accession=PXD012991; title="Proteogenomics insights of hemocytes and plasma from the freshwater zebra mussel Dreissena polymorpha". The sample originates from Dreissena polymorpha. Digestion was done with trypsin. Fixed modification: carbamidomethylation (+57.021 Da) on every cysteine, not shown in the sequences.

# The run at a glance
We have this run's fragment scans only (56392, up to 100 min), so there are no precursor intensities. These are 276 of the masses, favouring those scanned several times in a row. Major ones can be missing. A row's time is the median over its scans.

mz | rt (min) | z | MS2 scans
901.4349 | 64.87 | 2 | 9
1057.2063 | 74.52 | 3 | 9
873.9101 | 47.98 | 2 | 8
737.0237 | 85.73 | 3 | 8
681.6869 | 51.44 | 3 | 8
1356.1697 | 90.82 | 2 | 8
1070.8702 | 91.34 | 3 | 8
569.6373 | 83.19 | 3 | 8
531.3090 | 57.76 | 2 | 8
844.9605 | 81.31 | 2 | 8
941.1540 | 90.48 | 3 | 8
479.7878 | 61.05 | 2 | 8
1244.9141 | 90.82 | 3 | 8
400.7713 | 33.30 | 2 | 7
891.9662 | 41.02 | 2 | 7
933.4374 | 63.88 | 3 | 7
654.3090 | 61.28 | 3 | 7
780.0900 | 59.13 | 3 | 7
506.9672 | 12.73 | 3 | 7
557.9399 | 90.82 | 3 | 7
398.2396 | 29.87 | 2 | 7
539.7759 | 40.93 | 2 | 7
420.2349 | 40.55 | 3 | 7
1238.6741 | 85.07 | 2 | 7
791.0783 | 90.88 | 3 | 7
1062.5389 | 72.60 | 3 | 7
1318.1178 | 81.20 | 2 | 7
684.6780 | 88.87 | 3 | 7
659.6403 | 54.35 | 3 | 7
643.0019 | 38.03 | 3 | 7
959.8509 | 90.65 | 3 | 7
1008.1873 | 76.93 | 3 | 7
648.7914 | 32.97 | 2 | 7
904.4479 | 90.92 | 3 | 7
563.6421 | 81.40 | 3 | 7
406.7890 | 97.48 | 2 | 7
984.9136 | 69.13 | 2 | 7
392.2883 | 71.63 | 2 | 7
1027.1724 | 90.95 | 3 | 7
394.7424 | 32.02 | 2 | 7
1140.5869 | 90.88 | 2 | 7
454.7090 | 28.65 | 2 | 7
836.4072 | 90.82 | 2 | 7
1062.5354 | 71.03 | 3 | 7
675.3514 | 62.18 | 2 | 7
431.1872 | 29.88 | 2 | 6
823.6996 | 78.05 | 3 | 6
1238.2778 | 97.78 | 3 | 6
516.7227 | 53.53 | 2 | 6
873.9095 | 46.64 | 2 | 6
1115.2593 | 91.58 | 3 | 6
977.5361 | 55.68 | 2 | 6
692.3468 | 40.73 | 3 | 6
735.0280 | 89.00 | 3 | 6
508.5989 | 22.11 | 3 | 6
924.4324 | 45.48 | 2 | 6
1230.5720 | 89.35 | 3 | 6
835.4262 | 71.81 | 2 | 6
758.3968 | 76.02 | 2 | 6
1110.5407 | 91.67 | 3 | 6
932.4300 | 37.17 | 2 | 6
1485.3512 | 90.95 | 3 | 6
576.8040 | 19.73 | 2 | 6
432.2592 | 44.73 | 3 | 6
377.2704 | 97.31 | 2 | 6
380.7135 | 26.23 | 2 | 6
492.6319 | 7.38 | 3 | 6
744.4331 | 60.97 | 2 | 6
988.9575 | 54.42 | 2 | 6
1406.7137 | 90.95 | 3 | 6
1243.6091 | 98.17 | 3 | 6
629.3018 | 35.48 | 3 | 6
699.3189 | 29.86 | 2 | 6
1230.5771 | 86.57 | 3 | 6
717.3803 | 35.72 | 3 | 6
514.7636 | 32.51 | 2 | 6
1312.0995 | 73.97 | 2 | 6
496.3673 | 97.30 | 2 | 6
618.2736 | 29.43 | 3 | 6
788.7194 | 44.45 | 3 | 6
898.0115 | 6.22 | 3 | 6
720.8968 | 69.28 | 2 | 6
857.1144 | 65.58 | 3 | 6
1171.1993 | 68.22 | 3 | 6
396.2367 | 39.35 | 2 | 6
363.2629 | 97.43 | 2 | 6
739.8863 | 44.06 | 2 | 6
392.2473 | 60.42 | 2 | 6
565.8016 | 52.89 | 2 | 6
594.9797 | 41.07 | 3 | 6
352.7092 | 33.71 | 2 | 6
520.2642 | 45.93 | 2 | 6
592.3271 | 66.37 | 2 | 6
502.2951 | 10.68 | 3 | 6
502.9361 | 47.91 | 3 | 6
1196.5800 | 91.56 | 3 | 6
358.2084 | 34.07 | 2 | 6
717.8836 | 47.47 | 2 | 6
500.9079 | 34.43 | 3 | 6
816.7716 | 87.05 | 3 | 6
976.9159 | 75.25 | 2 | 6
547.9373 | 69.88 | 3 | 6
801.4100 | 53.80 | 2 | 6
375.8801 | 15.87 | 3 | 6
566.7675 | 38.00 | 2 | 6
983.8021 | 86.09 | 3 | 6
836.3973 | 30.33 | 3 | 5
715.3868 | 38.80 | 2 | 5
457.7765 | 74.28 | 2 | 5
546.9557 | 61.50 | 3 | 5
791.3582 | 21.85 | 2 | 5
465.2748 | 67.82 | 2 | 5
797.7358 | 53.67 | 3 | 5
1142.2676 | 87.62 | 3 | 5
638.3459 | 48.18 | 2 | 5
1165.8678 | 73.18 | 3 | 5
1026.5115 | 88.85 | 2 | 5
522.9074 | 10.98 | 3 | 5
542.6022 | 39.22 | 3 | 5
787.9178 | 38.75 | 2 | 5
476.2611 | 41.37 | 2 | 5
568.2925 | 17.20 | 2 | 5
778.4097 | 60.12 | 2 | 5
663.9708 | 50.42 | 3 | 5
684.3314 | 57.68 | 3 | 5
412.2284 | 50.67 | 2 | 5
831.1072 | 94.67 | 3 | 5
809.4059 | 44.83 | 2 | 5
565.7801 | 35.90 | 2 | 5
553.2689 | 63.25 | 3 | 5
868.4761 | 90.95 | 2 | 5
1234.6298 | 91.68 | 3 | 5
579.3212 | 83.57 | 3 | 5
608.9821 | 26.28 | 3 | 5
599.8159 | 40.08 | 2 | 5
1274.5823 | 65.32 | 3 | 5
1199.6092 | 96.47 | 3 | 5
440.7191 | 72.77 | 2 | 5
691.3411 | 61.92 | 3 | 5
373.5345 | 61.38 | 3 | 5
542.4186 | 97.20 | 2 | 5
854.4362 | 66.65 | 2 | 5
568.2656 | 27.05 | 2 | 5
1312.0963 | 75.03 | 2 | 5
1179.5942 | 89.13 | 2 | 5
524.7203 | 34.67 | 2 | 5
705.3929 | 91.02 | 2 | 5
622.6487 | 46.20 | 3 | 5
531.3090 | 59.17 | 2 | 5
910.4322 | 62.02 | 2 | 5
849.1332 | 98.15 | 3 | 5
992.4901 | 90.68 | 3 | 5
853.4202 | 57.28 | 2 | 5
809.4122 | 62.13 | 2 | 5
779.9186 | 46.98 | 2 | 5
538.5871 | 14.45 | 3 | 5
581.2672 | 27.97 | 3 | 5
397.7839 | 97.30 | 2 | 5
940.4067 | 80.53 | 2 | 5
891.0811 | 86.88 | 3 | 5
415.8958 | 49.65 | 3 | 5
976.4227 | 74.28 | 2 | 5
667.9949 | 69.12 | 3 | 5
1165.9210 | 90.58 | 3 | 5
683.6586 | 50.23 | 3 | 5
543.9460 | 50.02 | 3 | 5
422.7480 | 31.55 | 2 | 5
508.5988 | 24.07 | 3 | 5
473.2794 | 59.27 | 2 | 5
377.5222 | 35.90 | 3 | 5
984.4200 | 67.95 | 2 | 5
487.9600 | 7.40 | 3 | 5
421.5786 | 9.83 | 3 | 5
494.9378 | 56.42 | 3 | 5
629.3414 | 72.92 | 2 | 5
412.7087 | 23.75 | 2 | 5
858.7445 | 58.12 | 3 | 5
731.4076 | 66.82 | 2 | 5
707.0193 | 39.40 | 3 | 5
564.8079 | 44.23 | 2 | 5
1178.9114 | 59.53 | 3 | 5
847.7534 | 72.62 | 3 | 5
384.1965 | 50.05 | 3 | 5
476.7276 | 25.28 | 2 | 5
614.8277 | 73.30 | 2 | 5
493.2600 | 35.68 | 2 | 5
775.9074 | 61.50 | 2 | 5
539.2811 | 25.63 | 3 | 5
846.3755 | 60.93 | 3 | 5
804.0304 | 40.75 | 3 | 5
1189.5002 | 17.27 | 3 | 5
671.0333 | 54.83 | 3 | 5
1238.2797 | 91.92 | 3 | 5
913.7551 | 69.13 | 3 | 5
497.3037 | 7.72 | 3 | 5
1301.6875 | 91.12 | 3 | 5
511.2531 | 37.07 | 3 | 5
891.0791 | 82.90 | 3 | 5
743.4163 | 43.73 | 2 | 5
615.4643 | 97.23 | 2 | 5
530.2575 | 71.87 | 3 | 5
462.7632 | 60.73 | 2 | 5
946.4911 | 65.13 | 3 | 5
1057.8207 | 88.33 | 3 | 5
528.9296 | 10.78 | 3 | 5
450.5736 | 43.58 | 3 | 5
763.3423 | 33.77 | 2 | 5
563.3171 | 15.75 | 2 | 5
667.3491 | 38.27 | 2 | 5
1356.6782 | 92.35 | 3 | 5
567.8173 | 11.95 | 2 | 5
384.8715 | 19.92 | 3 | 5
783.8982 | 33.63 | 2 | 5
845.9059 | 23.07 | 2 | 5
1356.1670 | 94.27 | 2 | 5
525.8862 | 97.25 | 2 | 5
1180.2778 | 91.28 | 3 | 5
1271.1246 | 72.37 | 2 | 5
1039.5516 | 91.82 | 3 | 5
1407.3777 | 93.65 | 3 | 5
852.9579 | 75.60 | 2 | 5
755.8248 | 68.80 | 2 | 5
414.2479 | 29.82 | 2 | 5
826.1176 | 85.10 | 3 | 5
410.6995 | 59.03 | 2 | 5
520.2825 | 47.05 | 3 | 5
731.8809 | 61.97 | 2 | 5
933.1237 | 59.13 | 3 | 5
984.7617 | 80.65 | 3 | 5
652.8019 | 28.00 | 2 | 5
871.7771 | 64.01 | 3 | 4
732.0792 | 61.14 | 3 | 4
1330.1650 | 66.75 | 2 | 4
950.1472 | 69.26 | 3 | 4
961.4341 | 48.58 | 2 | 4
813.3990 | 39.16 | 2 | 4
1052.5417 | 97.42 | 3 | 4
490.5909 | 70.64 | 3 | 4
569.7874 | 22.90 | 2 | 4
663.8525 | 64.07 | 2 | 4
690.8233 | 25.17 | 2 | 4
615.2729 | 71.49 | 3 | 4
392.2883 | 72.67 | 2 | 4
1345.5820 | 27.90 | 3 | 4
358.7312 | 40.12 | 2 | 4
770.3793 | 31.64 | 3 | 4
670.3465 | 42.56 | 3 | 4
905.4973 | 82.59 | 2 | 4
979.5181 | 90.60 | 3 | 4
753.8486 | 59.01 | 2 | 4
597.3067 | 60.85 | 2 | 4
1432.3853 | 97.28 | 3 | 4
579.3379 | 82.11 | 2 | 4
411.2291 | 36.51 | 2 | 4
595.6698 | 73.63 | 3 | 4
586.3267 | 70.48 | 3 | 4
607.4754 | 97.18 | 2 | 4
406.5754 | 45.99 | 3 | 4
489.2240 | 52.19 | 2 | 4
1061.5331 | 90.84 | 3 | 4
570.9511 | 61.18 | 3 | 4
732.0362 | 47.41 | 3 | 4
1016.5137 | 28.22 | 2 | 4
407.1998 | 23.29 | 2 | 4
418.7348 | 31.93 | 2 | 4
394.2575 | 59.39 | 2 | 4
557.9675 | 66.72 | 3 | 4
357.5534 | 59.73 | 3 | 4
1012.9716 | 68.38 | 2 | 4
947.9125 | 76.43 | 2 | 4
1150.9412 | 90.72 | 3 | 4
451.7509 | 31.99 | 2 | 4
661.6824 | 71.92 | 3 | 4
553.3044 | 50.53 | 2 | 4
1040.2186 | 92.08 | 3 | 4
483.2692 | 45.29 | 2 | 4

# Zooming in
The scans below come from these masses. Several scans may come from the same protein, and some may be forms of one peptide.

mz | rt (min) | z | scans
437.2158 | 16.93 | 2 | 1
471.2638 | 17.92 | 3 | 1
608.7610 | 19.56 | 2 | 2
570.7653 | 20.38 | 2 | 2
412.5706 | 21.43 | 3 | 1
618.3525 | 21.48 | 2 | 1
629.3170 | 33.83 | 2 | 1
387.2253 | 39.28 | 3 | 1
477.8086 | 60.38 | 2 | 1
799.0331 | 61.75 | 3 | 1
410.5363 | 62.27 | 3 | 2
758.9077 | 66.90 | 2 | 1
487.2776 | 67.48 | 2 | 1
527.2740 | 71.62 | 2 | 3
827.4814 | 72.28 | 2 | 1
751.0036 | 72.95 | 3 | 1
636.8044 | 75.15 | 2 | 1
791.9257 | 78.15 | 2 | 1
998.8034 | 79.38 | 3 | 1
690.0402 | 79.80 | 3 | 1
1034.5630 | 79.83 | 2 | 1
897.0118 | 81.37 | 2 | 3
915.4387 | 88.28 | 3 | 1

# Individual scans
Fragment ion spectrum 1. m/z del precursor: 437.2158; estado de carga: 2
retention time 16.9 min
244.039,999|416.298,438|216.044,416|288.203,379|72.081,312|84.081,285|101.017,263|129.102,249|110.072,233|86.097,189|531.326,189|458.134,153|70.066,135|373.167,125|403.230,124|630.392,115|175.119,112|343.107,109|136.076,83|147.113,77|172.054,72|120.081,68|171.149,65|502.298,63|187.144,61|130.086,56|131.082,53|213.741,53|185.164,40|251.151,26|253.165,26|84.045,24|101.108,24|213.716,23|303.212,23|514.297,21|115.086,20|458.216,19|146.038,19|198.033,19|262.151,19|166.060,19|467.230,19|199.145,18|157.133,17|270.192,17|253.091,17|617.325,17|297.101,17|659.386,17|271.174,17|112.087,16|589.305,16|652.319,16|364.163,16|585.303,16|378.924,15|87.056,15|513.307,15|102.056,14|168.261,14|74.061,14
Leading candidate: (pyro)-QACDLKR
Conf.: 40%
Protein: Uncharacterized protein (DPMN_138344, A0A9D4JJQ9), if the peptide is right
Matched peaks: a1 (84.05), immonium K-17 (84.08), immonium L/I (86.10), immonium K (101.11), immonium R-17 (112.09), y1 (175.12), y2 (303.21), b3 (343.11), y3 (416.30), b4 (458.13), y4-17 (514.30), y4 (531.33)

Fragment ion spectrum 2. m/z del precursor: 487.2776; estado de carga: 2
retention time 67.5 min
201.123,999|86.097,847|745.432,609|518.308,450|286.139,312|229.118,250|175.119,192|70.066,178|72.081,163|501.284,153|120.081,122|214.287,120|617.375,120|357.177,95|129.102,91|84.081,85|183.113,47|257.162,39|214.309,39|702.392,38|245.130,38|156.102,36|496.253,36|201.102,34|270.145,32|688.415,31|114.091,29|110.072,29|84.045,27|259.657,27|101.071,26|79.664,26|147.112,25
Leading candidate: DLGAVPFVR
Conf.: 99%
Protein: fatty acid amide hydrolase (DPMN_181040, A0A9D4DD30)
Matched peaks: immonium P (70.07), immonium V (72.08), immonium L/I (86.10), immonium F (120.08), y1 (175.12), a2 (201.12), b2 (229.12), int(PF) (245.13), y2-17 (257.16), y4(2+) (259.66), b3 (286.14), b4 (357.18), y4-17 (501.28), y4 (518.31), y5 (617.38), y6 (688.42), y7 (745.43)

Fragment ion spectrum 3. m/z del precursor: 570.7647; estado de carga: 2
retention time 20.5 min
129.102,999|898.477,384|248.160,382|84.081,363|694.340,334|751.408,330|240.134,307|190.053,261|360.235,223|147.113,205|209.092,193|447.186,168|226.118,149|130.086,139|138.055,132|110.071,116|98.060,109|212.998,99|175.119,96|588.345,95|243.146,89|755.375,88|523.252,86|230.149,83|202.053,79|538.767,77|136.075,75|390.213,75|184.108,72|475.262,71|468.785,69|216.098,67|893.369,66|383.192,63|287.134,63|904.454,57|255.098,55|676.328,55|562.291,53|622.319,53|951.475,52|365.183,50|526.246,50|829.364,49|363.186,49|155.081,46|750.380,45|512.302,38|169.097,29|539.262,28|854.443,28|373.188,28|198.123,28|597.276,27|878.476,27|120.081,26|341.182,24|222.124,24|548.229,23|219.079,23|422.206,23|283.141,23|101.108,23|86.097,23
Leading candidate: (ac)-M(ox)EKPAYDTK
Conf.: 99%
Protein: Uncharacterized protein (DPMN_108409, A0A9D4K8Q1)
Matched peaks: immonium K-17 (84.08), immonium K (101.11), y1-18 (129.10), y1-17 (130.09), immonium Y (136.08), y1 (147.11), b1 (190.05), y2-18 (230.15), y2 (248.16), b2-64 (255.10), y3 (363.19), b3-64 (383.19), b3 (447.19), y4 (526.25), precursor-64(2+) (538.77), y6-18 (676.33), y6 (694.34), b7 (893.37), y8 (951.48)

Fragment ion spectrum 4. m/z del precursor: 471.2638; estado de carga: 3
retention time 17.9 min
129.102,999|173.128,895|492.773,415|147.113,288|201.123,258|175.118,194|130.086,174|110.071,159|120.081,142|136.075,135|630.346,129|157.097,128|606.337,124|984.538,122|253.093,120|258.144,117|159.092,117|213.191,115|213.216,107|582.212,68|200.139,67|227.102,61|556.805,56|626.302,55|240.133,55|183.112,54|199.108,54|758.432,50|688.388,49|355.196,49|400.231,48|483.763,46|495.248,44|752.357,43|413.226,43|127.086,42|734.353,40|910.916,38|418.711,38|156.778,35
Leading candidate: SIVGAPEKPKEEK
Conf.: 99%
Protein: LAIKA domain-containing protein (DPMN_025437, A0A9D4RDM5)
Matched peaks: y1-18 (129.10), y1-17 (130.09), y1 (147.11), int(VG) (157.10), a2 (173.13), b2-18 (183.11), int(PE-28) (199.11), b2 (201.12), int(PE) (227.10), y2-18 (258.14), int(PEK) (355.20), y8-18(2+) (483.76), y8(2+) (492.77), y10(2+) (556.81), y11(2+) (606.34), y5 (630.35), y6 (758.43), y8 (984.54)

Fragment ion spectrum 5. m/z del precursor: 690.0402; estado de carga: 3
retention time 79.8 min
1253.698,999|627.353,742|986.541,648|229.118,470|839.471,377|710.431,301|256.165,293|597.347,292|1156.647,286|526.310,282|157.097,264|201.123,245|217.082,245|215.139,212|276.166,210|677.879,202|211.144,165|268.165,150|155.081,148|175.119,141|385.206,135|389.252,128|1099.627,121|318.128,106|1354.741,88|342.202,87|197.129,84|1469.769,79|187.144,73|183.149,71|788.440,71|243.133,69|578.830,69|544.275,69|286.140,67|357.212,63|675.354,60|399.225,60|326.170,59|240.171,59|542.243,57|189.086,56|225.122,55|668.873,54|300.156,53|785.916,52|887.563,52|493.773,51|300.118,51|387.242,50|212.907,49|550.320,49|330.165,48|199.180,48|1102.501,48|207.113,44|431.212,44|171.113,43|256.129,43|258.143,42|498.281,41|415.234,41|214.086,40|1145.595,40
Leading candidate: GVVELTDTPGLFELAHLTR
Conf.: 99%
Protein: Disease resistance R13L4/SHOC-2-like LRR domain-containing protein (DPMN_075627, A0A9D4BF28)
Matched peaks: int(PG) (155.08), b2 (157.10), int(GL) (171.11), y1 (175.12), int(LT-28) (187.14), int(TD-28) (189.09), int(LT-18) (197.13), int(VE-28) (201.12), int(LT) (215.14), int(TD) (217.08), int(EL-18) (225.12), int(VE) (229.12), int(EL) (243.13), int(TPG) (256.13), b3 (256.17), int(PGL) (268.17), y2 (276.17), int(TDT-18) (300.12), int(TDT) (318.13), int(LTD) (330.17), int(VEL) (342.20), a4 (357.21), b4 (385.21), y3 (389.25), int(PGLF) (415.23), int(LTDT) (431.21), y8(2+) (493.77), y4 (526.31), int(PGLFE) (544.28), y9(2+) (550.32), y10(2+) (578.83), y5 (597.35), y11(2+) (627.35), y12-18(2+) (668.87), y12(2+) (677.88), y6 (710.43), y14(2+) (785.92), y7 (839.47), y8 (986.54), y9 (1099.63), y10 (1156.65), y11 (1253.70), y12 (1354.74), y13 (1469.77)

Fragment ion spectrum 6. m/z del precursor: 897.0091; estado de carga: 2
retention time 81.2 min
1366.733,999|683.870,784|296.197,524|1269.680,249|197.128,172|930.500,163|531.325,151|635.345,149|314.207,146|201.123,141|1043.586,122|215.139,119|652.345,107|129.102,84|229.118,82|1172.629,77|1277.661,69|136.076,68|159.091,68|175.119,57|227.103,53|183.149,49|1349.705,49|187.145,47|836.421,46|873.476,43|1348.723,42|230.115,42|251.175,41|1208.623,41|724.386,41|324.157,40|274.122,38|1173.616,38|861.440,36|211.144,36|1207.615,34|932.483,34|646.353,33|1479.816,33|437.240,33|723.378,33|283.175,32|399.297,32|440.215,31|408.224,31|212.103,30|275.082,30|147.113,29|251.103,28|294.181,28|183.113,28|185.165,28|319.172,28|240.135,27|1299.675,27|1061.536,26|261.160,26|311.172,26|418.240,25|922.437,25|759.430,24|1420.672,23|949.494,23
Leading candidate: LTVLPPEIGNLDLVGSR
Conf.: 99%
Protein: Disease resistance R13L4/SHOC-2-like LRR domain-containing protein (DPMN_075627, A0A9D4BF28)
Matched peaks: y1 (175.12), int(TV-18) (183.11), int(LP-28) (183.15), a2 (187.15), b2-18 (197.13), int(TV) (201.12), int(LP) (211.14), b2 (215.14), int(PE) (227.10), int(LD) (229.12), b3-18 (296.20), b3 (314.21), y3 (319.17), int(PPE) (324.16), y4 (418.24), y8(2+) (437.24), y5 (531.33), y12(2+) (635.35), y6 (646.35), y13(2+) (683.87), y7 (759.43), y8 (873.48), y9 (930.50), y10 (1043.59), y11 (1172.63), y12 (1269.68), y13-18 (1348.72), y13-17 (1349.71), y13 (1366.73), y14 (1479.82)

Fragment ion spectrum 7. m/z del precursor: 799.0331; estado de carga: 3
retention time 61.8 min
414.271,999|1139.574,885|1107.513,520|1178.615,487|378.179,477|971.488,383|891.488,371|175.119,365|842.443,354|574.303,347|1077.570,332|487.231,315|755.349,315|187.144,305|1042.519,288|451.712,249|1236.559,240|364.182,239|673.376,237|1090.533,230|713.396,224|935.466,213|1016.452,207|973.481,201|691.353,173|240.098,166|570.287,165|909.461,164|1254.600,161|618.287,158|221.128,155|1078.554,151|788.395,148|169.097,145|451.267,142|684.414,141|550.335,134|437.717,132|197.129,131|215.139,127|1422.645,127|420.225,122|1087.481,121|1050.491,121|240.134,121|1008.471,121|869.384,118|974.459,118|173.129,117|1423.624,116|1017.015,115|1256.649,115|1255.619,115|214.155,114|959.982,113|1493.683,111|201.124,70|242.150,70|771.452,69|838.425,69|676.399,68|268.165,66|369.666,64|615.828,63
Leading candidate: KM(ox)VNEHFAWEGDFDVCPGLK
Conf.: 99%
Protein: Elongation factor-1 gamma (DPMN_094530, A0A9D4L4W7)
Matched peaks: int(PGL) (268.17), b6-17(2+) (369.67), b6(2+) (378.18), y4 (414.27), b7(2+) (451.71), b8(2+) (487.23), y5 (574.30), b5 (618.29), y6 (673.38), b6-64 (691.35), b6 (755.35), y7 (788.40), b7-64 (838.43), b8-64 (909.46), y8 (935.47), y9 (1050.49), y10 (1107.51), y11 (1236.56), y12 (1422.65), y13 (1493.68)
Likely co-fragmented peptide: KKQIWSIEQDPAEEYVYIR (3+, m/z 799.08): y1 (175.12), y3 (451.27), y4 (550.34), b5 (684.41), y5 (713.40), b6 (771.45), y6 (842.44), y7 (971.49), y8 (1042.52), y9 (1139.57), y10 (1254.60)

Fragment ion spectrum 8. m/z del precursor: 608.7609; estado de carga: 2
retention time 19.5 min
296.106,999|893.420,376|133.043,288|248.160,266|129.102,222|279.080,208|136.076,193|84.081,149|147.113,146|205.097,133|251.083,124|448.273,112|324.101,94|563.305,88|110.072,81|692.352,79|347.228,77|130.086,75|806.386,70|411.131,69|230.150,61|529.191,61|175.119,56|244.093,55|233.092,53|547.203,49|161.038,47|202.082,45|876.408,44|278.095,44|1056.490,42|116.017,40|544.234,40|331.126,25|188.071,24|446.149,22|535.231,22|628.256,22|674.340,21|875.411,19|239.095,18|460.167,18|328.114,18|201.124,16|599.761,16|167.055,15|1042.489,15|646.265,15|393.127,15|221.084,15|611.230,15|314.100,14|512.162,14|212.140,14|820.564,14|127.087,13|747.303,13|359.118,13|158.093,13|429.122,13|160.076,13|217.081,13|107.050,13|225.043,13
Leading candidate: CYSNEDTVTK
Conf.: 99%
Protein: Elongation factor-1 gamma (DPMN_094530, A0A9D4L4W7)
Matched peaks: immonium K-17 (84.08), y1-18 (129.10), y1-17 (130.09), a1 (133.04), immonium Y (136.08), y1 (147.11), int(TV) (201.12), int(SN) (202.08), int(DT) (217.08), y2-18 (230.15), int(NE) (244.09), y2 (248.16), a2 (296.11), b2 (324.10), int(SNE) (331.13), y3 (347.23), int(NED) (359.12), b3-18 (393.13), b3 (411.13), int(SNED) (446.15), y4 (448.27), int(NEDT) (460.17), y5 (563.31), precursor-18(2+) (599.76), y6-18 (674.34), y6 (692.35), y7 (806.39), y8-18 (875.41), y8 (893.42), y9 (1056.49)

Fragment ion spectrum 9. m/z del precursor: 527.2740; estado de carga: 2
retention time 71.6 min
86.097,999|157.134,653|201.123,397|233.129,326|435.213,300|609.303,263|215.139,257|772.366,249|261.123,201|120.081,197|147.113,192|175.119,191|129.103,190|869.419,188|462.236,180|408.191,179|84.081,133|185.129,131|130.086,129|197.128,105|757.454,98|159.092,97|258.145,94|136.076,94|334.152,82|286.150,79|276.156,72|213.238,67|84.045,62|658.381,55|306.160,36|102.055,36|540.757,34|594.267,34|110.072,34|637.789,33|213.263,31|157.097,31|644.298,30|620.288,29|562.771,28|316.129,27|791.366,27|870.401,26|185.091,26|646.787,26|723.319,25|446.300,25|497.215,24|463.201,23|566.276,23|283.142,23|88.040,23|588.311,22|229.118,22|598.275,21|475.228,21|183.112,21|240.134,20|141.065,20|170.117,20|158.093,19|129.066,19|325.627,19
Leading candidate: ALPYFWEK
Conf.: 99%
Protein: Elongation factor-1 gamma (DPMN_094530, A0A9D4L4W7)
Matched peaks: immonium E-18 (84.05), immonium K-17 (84.08), immonium L/I (86.10), immonium E (102.06), immonium F (120.08), y1-18 (129.10), y1-17 (130.09), immonium Y (136.08), y1 (147.11), a2 (157.13), immonium W (159.09), b2 (185.13), int(PY-28) (233.13), y2-18 (258.15), int(PY) (261.12), y2 (276.16), int(FW-28) (306.16), int(WE) (316.13), int(FW) (334.15), int(PYF) (408.19), y6(2+) (435.21), y3 (462.24), int(FWE) (463.20), int(YFW) (497.22), int(PYFW) (594.27), y4 (609.30), y5 (772.37), y6 (869.42)

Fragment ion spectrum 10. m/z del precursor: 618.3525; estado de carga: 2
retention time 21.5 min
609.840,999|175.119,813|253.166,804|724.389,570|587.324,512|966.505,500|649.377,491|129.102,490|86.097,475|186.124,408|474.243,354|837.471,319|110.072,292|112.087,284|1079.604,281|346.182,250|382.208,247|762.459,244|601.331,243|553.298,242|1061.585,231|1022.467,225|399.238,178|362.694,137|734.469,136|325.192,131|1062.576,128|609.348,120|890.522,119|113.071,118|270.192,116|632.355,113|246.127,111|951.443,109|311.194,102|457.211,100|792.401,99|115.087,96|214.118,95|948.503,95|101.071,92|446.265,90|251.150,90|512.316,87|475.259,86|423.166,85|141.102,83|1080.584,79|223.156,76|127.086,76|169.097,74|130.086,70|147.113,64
Leading candidate: LRELHIQGNR
Conf.: 99%
Protein: Disease resistance R13L4/SHOC-2-like LRR domain-containing protein (DPMN_075627, A0A9D4BF28)
Matched peaks: immonium L/I (86.10), immonium Q (101.07), immonium H (110.07), immonium R-17 (112.09), y1 (175.12), int(LH-28) (223.16), int(LH) (251.15), b2-17 (253.17), b2 (270.19), b5(2+) (325.19), y3 (346.18), y6(2+) (362.69), b3-17 (382.21), b3 (399.24), y4-17 (457.21), y4 (474.24), b4 (512.32), y9-17(2+) (553.30), y5 (587.32), precursor-18(2+) (609.35), precursor-17(2+) (609.84), b5-17 (632.36), b5 (649.38), y6 (724.39), a6 (734.47), b6 (762.46), y7 (837.47), b7 (890.52), y8-18 (948.50), y8 (966.51), b9 (1061.59)

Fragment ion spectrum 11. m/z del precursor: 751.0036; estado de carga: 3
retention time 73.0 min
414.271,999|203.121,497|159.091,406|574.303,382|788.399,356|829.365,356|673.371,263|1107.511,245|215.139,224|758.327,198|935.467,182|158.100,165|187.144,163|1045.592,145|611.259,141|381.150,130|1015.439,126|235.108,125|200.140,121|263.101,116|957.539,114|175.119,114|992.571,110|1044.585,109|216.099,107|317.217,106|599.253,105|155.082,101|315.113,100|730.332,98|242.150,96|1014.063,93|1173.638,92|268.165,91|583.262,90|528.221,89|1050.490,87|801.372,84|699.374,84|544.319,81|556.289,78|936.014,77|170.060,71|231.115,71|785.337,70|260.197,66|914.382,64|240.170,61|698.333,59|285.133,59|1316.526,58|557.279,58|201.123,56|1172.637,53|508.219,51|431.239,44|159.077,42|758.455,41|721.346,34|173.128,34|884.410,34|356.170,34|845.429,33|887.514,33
Against scan 7, this peptide measures about 144.09 Da lighter. Shared peaks include scan 7's y4, y5, y6, y7, y8, y9 and y10. Shifted by that mass: scan 7's b6 to 611.26 (b5 here).
Leading candidate: MVNEHFAWEGDFDVCPGLK
Conf.: 99%
Protein: Elongation factor-1 gamma (DPMN_094530, A0A9D4L4W7)
Matched peaks: int(PG) (155.08), immonium W (159.09), a2 (203.12), b2 (231.12), int(DF-28) (235.11), y2 (260.20), int(DF) (263.10), int(PGL) (268.17), int(HF) (285.13), int(CPG) (315.11), y3 (317.22), int(HFA) (356.17), int(NEH) (381.15), y4 (414.27), b8(2+) (508.22), int(NEHF) (528.22), y5-17 (557.28), y5 (574.30), a5 (583.26), b5 (611.26), y6 (673.37), a6 (730.33), b6 (758.33), y7 (788.40), a7 (801.37), b7 (829.37), y8 (935.47), b8 (1015.44), y9 (1050.49), y10 (1107.51), b11 (1316.53)

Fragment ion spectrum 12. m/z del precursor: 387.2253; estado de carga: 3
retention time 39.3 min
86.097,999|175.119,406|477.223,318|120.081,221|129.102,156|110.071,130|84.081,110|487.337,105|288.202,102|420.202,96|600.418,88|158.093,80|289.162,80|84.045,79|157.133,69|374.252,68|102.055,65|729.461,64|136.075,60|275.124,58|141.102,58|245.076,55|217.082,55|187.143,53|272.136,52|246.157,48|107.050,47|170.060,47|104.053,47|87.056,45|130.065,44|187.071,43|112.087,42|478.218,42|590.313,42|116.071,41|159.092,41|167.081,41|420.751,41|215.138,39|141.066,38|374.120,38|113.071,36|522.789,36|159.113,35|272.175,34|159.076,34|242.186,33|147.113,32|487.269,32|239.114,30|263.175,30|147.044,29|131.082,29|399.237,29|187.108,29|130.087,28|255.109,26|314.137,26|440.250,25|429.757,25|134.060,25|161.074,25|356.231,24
Leading candidate: LKTLNLGMNR
Conf.: 98%
Protein: Disease resistance R13L4/SHOC-2-like LRR domain-containing protein (DPMN_075627, A0A9D4BF28)
Matched peaks: immonium K-17 (84.08), immonium L/I (86.10), immonium N (87.06), immonium M (104.05), immonium R-17 (112.09), y1-17 (158.09), y1 (175.12), int(TL-28) (187.14), int(TL) (215.14), y4(2+) (239.11), b2 (242.19), y2-17 (272.14), y2 (289.16), y3 (420.20), y4 (477.22), y5 (590.31)

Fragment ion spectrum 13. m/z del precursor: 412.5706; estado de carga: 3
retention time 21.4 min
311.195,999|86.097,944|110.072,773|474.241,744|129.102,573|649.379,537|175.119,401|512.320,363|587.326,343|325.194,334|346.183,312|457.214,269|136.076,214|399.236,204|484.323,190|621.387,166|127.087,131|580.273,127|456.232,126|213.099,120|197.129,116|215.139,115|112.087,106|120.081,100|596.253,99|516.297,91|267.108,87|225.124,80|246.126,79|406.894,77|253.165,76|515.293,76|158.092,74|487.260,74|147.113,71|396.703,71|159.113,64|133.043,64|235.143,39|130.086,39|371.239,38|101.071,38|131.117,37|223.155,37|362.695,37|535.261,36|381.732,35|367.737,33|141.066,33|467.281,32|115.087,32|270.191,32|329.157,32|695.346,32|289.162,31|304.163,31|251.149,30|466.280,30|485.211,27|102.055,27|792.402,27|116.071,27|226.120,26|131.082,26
Same neutral mass as scan 10, at another charge and at about the same time. Shared peaks include scan 10's b4, b5, b5(2+), y1, y3, y4, y5 and y6(2+).
Leading candidate: LRELHIQGNR
Conf.: 99%
Protein: Disease resistance R13L4/SHOC-2-like LRR domain-containing protein (DPMN_075627, A0A9D4BF28)
Matched peaks: immonium L/I (86.10), immonium Q (101.07), immonium E (102.06), immonium H (110.07), immonium R-17 (112.09), b2-17(2+) (127.09), y1-17 (158.09), y1 (175.12), int(LH-28) (223.16), int(LH) (251.15), b2-17 (253.17), b2 (270.19), y2 (289.16), b5(2+) (325.19), y3-17 (329.16), y3 (346.18), y6(2+) (362.70), a3 (371.24), b6(2+) (381.73), b3 (399.24), precursor-17(3+) (406.89), y4-18 (456.23), y4-17 (457.21), y4 (474.24), a4 (484.32), b4 (512.32), y5 (587.33), a5 (621.39), b5 (649.38)

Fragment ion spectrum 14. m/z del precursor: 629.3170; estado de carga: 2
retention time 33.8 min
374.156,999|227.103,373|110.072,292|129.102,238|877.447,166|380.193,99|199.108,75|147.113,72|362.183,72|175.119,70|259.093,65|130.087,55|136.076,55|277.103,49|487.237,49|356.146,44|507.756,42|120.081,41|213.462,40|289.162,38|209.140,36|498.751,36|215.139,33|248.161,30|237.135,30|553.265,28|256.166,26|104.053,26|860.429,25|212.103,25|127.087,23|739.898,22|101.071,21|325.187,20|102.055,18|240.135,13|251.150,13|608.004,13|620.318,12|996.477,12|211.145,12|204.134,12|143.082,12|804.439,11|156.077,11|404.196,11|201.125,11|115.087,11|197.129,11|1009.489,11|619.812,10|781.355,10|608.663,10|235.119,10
Leading candidate: EIHPNISSMTK with an M+1 precursor
Conf.: 99%
Protein: Disease resistance R13L4/SHOC-2-like LRR domain-containing protein (DPMN_075627, A0A9D4BF28)
Matched peaks: a1 (102.06), immonium M (104.05), immonium H (110.07), y1-18 (129.10), y1-17 (130.09), y1 (147.11), a2 (215.14), y2 (248.16), int(PNI) (325.19), b3-18 (362.18), b3 (380.19), y9-18(2+) (498.75), y9(2+) (507.76), y5 (553.27), precursor-18(2+) (619.81), precursor-18(2+) isotope (620.32), b8-18 (860.43), y8 (877.45)

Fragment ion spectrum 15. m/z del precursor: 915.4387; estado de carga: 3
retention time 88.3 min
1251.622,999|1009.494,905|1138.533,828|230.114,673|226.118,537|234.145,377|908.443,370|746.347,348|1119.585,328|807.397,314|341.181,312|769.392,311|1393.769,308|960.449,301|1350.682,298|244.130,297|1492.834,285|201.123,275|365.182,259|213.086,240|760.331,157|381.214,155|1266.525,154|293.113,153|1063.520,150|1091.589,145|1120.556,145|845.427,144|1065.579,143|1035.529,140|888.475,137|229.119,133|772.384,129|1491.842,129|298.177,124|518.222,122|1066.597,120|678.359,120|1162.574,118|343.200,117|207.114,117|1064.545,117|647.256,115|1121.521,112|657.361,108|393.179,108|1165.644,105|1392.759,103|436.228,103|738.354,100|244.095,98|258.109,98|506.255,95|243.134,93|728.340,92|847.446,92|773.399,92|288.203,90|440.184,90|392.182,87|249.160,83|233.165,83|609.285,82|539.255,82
Leading candidate: unknown

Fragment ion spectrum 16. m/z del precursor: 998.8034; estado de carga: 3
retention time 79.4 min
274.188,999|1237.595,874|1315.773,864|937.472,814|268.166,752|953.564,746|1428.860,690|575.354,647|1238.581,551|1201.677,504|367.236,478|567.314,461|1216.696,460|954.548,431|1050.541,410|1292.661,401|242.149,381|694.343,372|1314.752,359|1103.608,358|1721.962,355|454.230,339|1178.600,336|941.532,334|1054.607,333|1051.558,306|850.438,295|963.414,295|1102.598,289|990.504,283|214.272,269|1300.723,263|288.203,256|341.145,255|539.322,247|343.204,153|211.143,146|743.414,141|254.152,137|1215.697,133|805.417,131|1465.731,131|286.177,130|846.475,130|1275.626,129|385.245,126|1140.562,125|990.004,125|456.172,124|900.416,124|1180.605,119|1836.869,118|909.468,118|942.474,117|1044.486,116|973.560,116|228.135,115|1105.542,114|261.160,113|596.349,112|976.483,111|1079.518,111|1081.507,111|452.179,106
Leading candidate: KFSFGSMCVLGEDDKNQISGVWFWR with an M+1 precursor
Conf.: 90%
Protein: Elongation factor-1 gamma (DPMN_094530, A0A9D4L4W7)
Matched peaks: y4 (694.34), y6 (850.44), y7 (937.47), b17-18(2+) (963.41), y8 (1050.54), y9 (1178.60), y10-17 (1275.63), y10 (1292.66), y15 (1836.87)

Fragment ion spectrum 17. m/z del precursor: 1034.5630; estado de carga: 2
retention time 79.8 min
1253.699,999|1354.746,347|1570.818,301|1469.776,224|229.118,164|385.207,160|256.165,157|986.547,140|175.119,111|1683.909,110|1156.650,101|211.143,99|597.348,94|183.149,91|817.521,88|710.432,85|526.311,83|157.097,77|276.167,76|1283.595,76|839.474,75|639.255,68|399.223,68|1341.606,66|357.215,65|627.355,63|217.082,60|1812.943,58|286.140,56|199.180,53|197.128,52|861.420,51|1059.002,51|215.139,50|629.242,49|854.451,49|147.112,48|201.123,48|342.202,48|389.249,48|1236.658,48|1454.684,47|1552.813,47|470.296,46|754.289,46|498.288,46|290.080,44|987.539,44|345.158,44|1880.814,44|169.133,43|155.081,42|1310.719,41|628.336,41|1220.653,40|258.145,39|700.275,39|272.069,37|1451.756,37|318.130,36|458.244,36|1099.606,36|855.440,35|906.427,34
Same neutral mass as scan 5, in a different charge state and at about the same time. The peaks in common include that scan's y6, y7, y8, y10, y11, y11(2+), y12 and y13.
Leading candidate: GVVELTDTPGLFELAHLTR
Conf.: 90%
Protein: Disease resistance R13L4/SHOC-2-like LRR domain-containing protein (DPMN_075627, A0A9D4BF28)
Matched peaks: int(PG) (155.08), b2 (157.10), y1 (175.12), int(LT-18) (197.13), int(VE-28) (201.12), int(LT) (215.14), int(TD) (217.08), int(VE) (229.12), b3 (256.17), y2 (276.17), int(TDT) (318.13), int(VEL) (342.20), a4 (357.22), b4 (385.21), y3 (389.25), a5 (470.30), b5 (498.29), y4 (526.31), y5 (597.35), y11(2+) (627.36), y6 (710.43), y7 (839.47), y8 (986.55), y10 (1156.65), y11-17 (1236.66), y11 (1253.70), y12 (1354.75), y13-18 (1451.76), y13 (1469.78), y14-18 (1552.81), y14 (1570.82), y15 (1683.91), y16 (1812.94)

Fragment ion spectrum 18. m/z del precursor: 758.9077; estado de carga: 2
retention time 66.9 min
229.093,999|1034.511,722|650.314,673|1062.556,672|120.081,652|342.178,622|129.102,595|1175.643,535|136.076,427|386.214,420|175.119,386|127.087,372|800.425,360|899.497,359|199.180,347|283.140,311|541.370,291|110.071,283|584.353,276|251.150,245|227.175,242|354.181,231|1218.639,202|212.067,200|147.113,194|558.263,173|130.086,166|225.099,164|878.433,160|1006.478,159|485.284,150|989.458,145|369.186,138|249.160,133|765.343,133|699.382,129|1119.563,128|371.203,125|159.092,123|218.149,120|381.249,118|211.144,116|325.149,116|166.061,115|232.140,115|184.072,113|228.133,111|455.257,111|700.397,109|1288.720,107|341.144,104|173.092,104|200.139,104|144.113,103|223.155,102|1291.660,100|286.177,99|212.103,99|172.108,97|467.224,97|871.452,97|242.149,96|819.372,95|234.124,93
Leading candidate: NNILYVTDVVPNR
Conf.: 99%
Protein: Glutamate/phenylalanine/leucine/valine/L-tryptophan dehydrogenase C-terminal domain-containing protein (DPMN_118336, A0A9D4JQ54)
Matched peaks: immonium Y (136.08), y1 (175.12), b2-17 (212.07), b2 (229.09), b3-17 (325.15), b3 (342.18), y3-17 (369.19), y3 (386.21), b4 (455.26), y4 (485.28), y5 (584.35), y6 (699.38), y7 (800.43), y8 (899.50), y9 (1062.56), y10 (1175.64), y11 (1288.72)

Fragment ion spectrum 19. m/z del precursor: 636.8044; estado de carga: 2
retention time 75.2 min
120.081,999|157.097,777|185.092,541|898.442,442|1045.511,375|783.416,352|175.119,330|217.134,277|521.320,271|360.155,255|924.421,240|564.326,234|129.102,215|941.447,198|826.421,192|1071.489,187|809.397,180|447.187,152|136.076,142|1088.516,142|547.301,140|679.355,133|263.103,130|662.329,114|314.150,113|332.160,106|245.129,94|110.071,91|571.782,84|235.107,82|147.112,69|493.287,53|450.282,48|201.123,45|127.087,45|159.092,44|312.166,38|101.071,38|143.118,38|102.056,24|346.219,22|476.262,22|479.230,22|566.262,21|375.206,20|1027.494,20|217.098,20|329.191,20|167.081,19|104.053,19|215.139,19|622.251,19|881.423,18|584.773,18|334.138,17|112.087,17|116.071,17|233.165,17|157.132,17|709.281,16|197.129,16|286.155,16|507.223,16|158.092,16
Leading candidate: SPFDFDAFK(carb)R
Conf.: 90%
Protein: Elongation factor-1 gamma (DPMN_094530, A0A9D4L4W7)
Matched peaks: immonium R-17 (112.09), immonium F (120.08), a2 (157.10), y1-17 (158.09), b2-18 (167.08), y1 (175.12), b2 (185.09), int(PF-28) (217.13), int(FD-28) (235.11), int(PF) (245.13), int(FD) (263.10), b3-18 (314.15), y2-17 (329.19), b3 (332.16), int(FDA) (334.14), y2 (346.22), int(PFD) (360.16), b4 (447.19), y3-17 (476.26), y3 (493.29), int(PFDF) (507.22), y4-17 (547.30), y4 (564.33), y9-17(2+) (584.77), int(PFDFD) (622.25), y5-17 (662.33), y5 (679.36), b6 (709.28), y6-17 (809.40), y6 (826.42), y7-17 (924.42), y7 (941.45), y8-17 (1071.49), y8 (1088.52)

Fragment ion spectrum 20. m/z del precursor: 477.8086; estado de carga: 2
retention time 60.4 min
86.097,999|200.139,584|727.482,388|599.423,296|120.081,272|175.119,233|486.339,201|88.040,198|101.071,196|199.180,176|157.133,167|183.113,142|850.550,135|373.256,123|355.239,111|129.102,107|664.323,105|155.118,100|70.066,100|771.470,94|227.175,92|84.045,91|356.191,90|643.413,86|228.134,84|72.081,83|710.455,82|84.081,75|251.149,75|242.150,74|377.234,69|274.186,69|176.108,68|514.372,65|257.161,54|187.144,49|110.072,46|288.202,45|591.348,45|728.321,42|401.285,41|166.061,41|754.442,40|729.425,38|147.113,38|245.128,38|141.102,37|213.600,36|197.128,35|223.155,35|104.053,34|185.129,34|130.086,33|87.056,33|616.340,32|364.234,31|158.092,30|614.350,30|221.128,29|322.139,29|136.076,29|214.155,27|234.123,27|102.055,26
Leading candidate: NLQILVVR
Conf.: 99%
Protein: Disease resistance R13L4/SHOC-2-like LRR domain-containing protein (DPMN_075627, A0A9D4BF28)
Matched peaks: immonium V (72.08), immonium Q-17 (84.05), immonium L/I (86.10), a1 (87.06), immonium Q (101.07), y1-17 (158.09), y1 (175.12), int(IL-28) (199.18), a2 (200.14), int(LQ-28) (214.16), int(IL) (227.18), b2 (228.13), int(LQ) (242.15), y2-17 (257.16), y2 (274.19), b3 (356.19), y3 (373.26), y4 (486.34), y5 (599.42), y6-17 (710.46), y6 (727.48)

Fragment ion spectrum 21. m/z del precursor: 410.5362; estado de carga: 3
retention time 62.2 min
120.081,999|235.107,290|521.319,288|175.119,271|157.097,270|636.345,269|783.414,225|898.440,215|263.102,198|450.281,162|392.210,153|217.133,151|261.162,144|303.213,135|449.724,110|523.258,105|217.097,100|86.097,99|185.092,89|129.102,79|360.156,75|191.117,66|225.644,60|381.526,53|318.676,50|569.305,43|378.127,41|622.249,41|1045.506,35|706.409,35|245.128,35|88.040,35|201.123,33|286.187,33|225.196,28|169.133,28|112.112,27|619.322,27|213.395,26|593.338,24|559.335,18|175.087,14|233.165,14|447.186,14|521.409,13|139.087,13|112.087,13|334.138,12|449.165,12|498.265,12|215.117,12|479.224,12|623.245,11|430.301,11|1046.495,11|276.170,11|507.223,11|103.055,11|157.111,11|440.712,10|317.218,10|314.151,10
Relative to scan 19, the neutral mass is about 43.01 Da lighter. The peaks in common include that scan's b2, b4 and y1. Shifted by that mass: that scan's y2 to 303.21, y3 to 450.28, y4 to 521.32, y5 to 636.35, y6 to 783.41.
Leading candidate: SPFDFDAFKR
Conf.: 99%
Protein: Elongation factor-1 gamma (DPMN_094530, A0A9D4L4W7)
Matched peaks: immonium D (88.04), immonium R-17 (112.09), immonium F (120.08), a2 (157.10), y1 (175.12), b2 (185.09), y3-17(2+) (217.13), y3(2+) (225.64), int(FD-28) (235.11), int(PF) (245.13), y4(2+) (261.16), int(FD) (263.10), int(FK) (276.17), y2-17 (286.19), y2 (303.21), b3-18 (314.15), y5(2+) (318.68), int(FDA) (334.14), int(PFD) (360.16), int(DFD) (378.13), y9(3+) (381.53), y6(2+) (392.21), b4 (447.19), int(DFDA) (449.17), y7(2+) (449.72), y3 (450.28), int(PFDF) (507.22), y4 (521.32), y8(2+) (523.26), y5-17 (619.32), int(PFDFD) (622.25), y5 (636.35), y6 (783.41), y7 (898.44), y8 (1045.51)

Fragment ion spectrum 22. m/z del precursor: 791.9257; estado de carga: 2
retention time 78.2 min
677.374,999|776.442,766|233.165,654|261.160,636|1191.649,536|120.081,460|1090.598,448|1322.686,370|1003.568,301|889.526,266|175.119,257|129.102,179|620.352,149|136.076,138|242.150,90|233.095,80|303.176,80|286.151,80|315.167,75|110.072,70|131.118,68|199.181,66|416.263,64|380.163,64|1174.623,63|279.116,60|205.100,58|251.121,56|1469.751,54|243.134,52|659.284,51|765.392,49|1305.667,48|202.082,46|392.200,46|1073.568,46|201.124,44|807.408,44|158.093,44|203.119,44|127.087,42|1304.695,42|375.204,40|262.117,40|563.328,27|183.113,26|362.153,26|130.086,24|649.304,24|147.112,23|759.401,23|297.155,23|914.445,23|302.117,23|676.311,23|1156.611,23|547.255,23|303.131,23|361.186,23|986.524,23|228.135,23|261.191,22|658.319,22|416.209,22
Leading candidate: IFMTSNLVGGFIQR
Conf.: 99%
Protein: Elongation factor-1 gamma (DPMN_094530, A0A9D4L4W7)
Matched peaks: immonium F (120.08), y1-17 (158.09), y1 (175.12), int(SN) (202.08), int(MT-28) (205.10), int(NL) (228.14), int(MT) (233.10), a2 (233.17), int(IQ) (242.15), int(FM-28) (251.12), b2 (261.16), int(GGF) (262.12), int(FM) (279.12), y2-17 (286.15), int(SNL-18) (297.16), int(TSN) (303.13), y2 (303.18), int(SNL) (315.17), int(VGGF) (361.19), int(FMT-18) (362.15), int(GGFI) (375.20), int(FMT) (380.16), b3 (392.20), y3 (416.26), y4 (563.33), y5 (620.35), b6-18 (676.31), y6 (677.37), y7 (776.44), b7 (807.41), y8 (889.53), y9 (1003.57), y10-17 (1073.57), y10 (1090.60), y11-17 (1174.62), y11 (1191.65), y12-17 (1305.67), y12 (1322.69), y13 (1469.75)

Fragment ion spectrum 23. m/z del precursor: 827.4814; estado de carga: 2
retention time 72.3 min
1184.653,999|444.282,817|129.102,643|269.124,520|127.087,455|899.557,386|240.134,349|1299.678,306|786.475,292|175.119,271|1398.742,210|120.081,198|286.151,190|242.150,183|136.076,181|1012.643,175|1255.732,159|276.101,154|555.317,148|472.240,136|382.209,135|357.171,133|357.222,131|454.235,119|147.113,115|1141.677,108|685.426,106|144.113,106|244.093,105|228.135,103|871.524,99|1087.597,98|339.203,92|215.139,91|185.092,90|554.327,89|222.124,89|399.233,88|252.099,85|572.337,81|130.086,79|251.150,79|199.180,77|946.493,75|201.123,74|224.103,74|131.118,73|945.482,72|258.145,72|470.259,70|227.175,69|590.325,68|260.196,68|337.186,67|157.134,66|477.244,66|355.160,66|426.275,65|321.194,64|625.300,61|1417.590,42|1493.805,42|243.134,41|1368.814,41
Leading candidate: no confident match

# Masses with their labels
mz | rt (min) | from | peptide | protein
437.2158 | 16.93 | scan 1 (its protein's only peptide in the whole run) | (pyro)-QACDLKR (only a guess) | Uncharacterized protein (A0A9D4JJQ9), if the peptide is right (rests on one peptide)
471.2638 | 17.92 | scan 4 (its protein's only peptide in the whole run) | SIVGAPEKPKEEK | LAIKA domain-containing protein (A0A9D4RDM5) (rests on one peptide)
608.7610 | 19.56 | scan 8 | CYSNEDTVTK | Elongation factor-1 gamma (A0A9D4L4W7)
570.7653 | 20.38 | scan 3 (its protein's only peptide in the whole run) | (ac)-M(ox)EKPAYDTK | Uncharacterized protein (A0A9D4K8Q1) (rests on one peptide)
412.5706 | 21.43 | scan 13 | LRELHIQGNR | Disease resistance R13L4/SHOC-2-like LRR domain-containing protein (A0A9D4BF28)
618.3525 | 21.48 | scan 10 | LRELHIQGNR | Disease resistance R13L4/SHOC-2-like LRR domain-containing protein (A0A9D4BF28)
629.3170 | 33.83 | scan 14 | EIHPNISSMTK with an M+1 precursor | Disease resistance R13L4/SHOC-2-like LRR domain-containing protein (A0A9D4BF28)
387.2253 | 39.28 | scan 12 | LKTLNLGMNR | Disease resistance R13L4/SHOC-2-like LRR domain-containing protein (A0A9D4BF28)
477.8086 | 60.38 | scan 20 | NLQILVVR | Disease resistance R13L4/SHOC-2-like LRR domain-containing protein (A0A9D4BF28)
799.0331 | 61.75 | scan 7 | KM(ox)VNEHFAWEGDFDVCPGLK | Elongation factor-1 gamma (A0A9D4L4W7)
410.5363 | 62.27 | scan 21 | SPFDFDAFKR | Elongation factor-1 gamma (A0A9D4L4W7)
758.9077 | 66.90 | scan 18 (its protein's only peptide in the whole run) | NNILYVTDVVPNR | Glutamate/phenylalanine/leucine/valine/L-tryptophan dehydrogenase C-terminal domain-containing protein (A0A9D4JQ54) (rests on one peptide)
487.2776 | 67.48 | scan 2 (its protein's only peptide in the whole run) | DLGAVPFVR | fatty acid amide hydrolase (A0A9D4DD30) (rests on one peptide)
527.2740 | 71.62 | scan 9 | ALPYFWEK | Elongation factor-1 gamma (A0A9D4L4W7)
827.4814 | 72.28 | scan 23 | unlabelled | -
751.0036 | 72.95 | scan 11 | MVNEHFAWEGDFDVCPGLK | Elongation factor-1 gamma (A0A9D4L4W7)
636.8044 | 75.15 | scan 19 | SPFDFDAFK(carb)R | Elongation factor-1 gamma (A0A9D4L4W7)
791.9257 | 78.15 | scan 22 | IFMTSNLVGGFIQR | Elongation factor-1 gamma (A0A9D4L4W7)
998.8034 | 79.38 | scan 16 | KFSFGSMCVLGEDDKNQISGVWFWR with an M+1 precursor | Elongation factor-1 gamma (A0A9D4L4W7)
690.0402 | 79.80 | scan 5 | GVVELTDTPGLFELAHLTR | Disease resistance R13L4/SHOC-2-like LRR domain-containing protein (A0A9D4BF28)
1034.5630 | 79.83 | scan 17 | GVVELTDTPGLFELAHLTR | Disease resistance R13L4/SHOC-2-like LRR domain-containing protein (A0A9D4BF28)
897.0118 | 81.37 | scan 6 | LTVLPPEIGNLDLVGSR | Disease resistance R13L4/SHOC-2-like LRR domain-containing protein (A0A9D4BF28)
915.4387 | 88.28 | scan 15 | unlabelled | -

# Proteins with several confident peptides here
- Scans 5, 6, 10, 12, 13, 14, 17 and 20: 6 peptides of Disease resistance R13L4/SHOC-2-like LRR domain-containing protein (DPMN_075627, A0A9D4BF28). These scans cover residues 25-43, 76-96, 157-164 and 181-207 of its 270 residues.
- Scans 7, 8, 9, 11, 16, 19, 21 and 22: 7 peptides of Elongation factor-1 gamma (DPMN_094530, A0A9D4L4W7). These scans cover residues 210-237, 259-272, 278-302 and 335-354 of its 362 residues.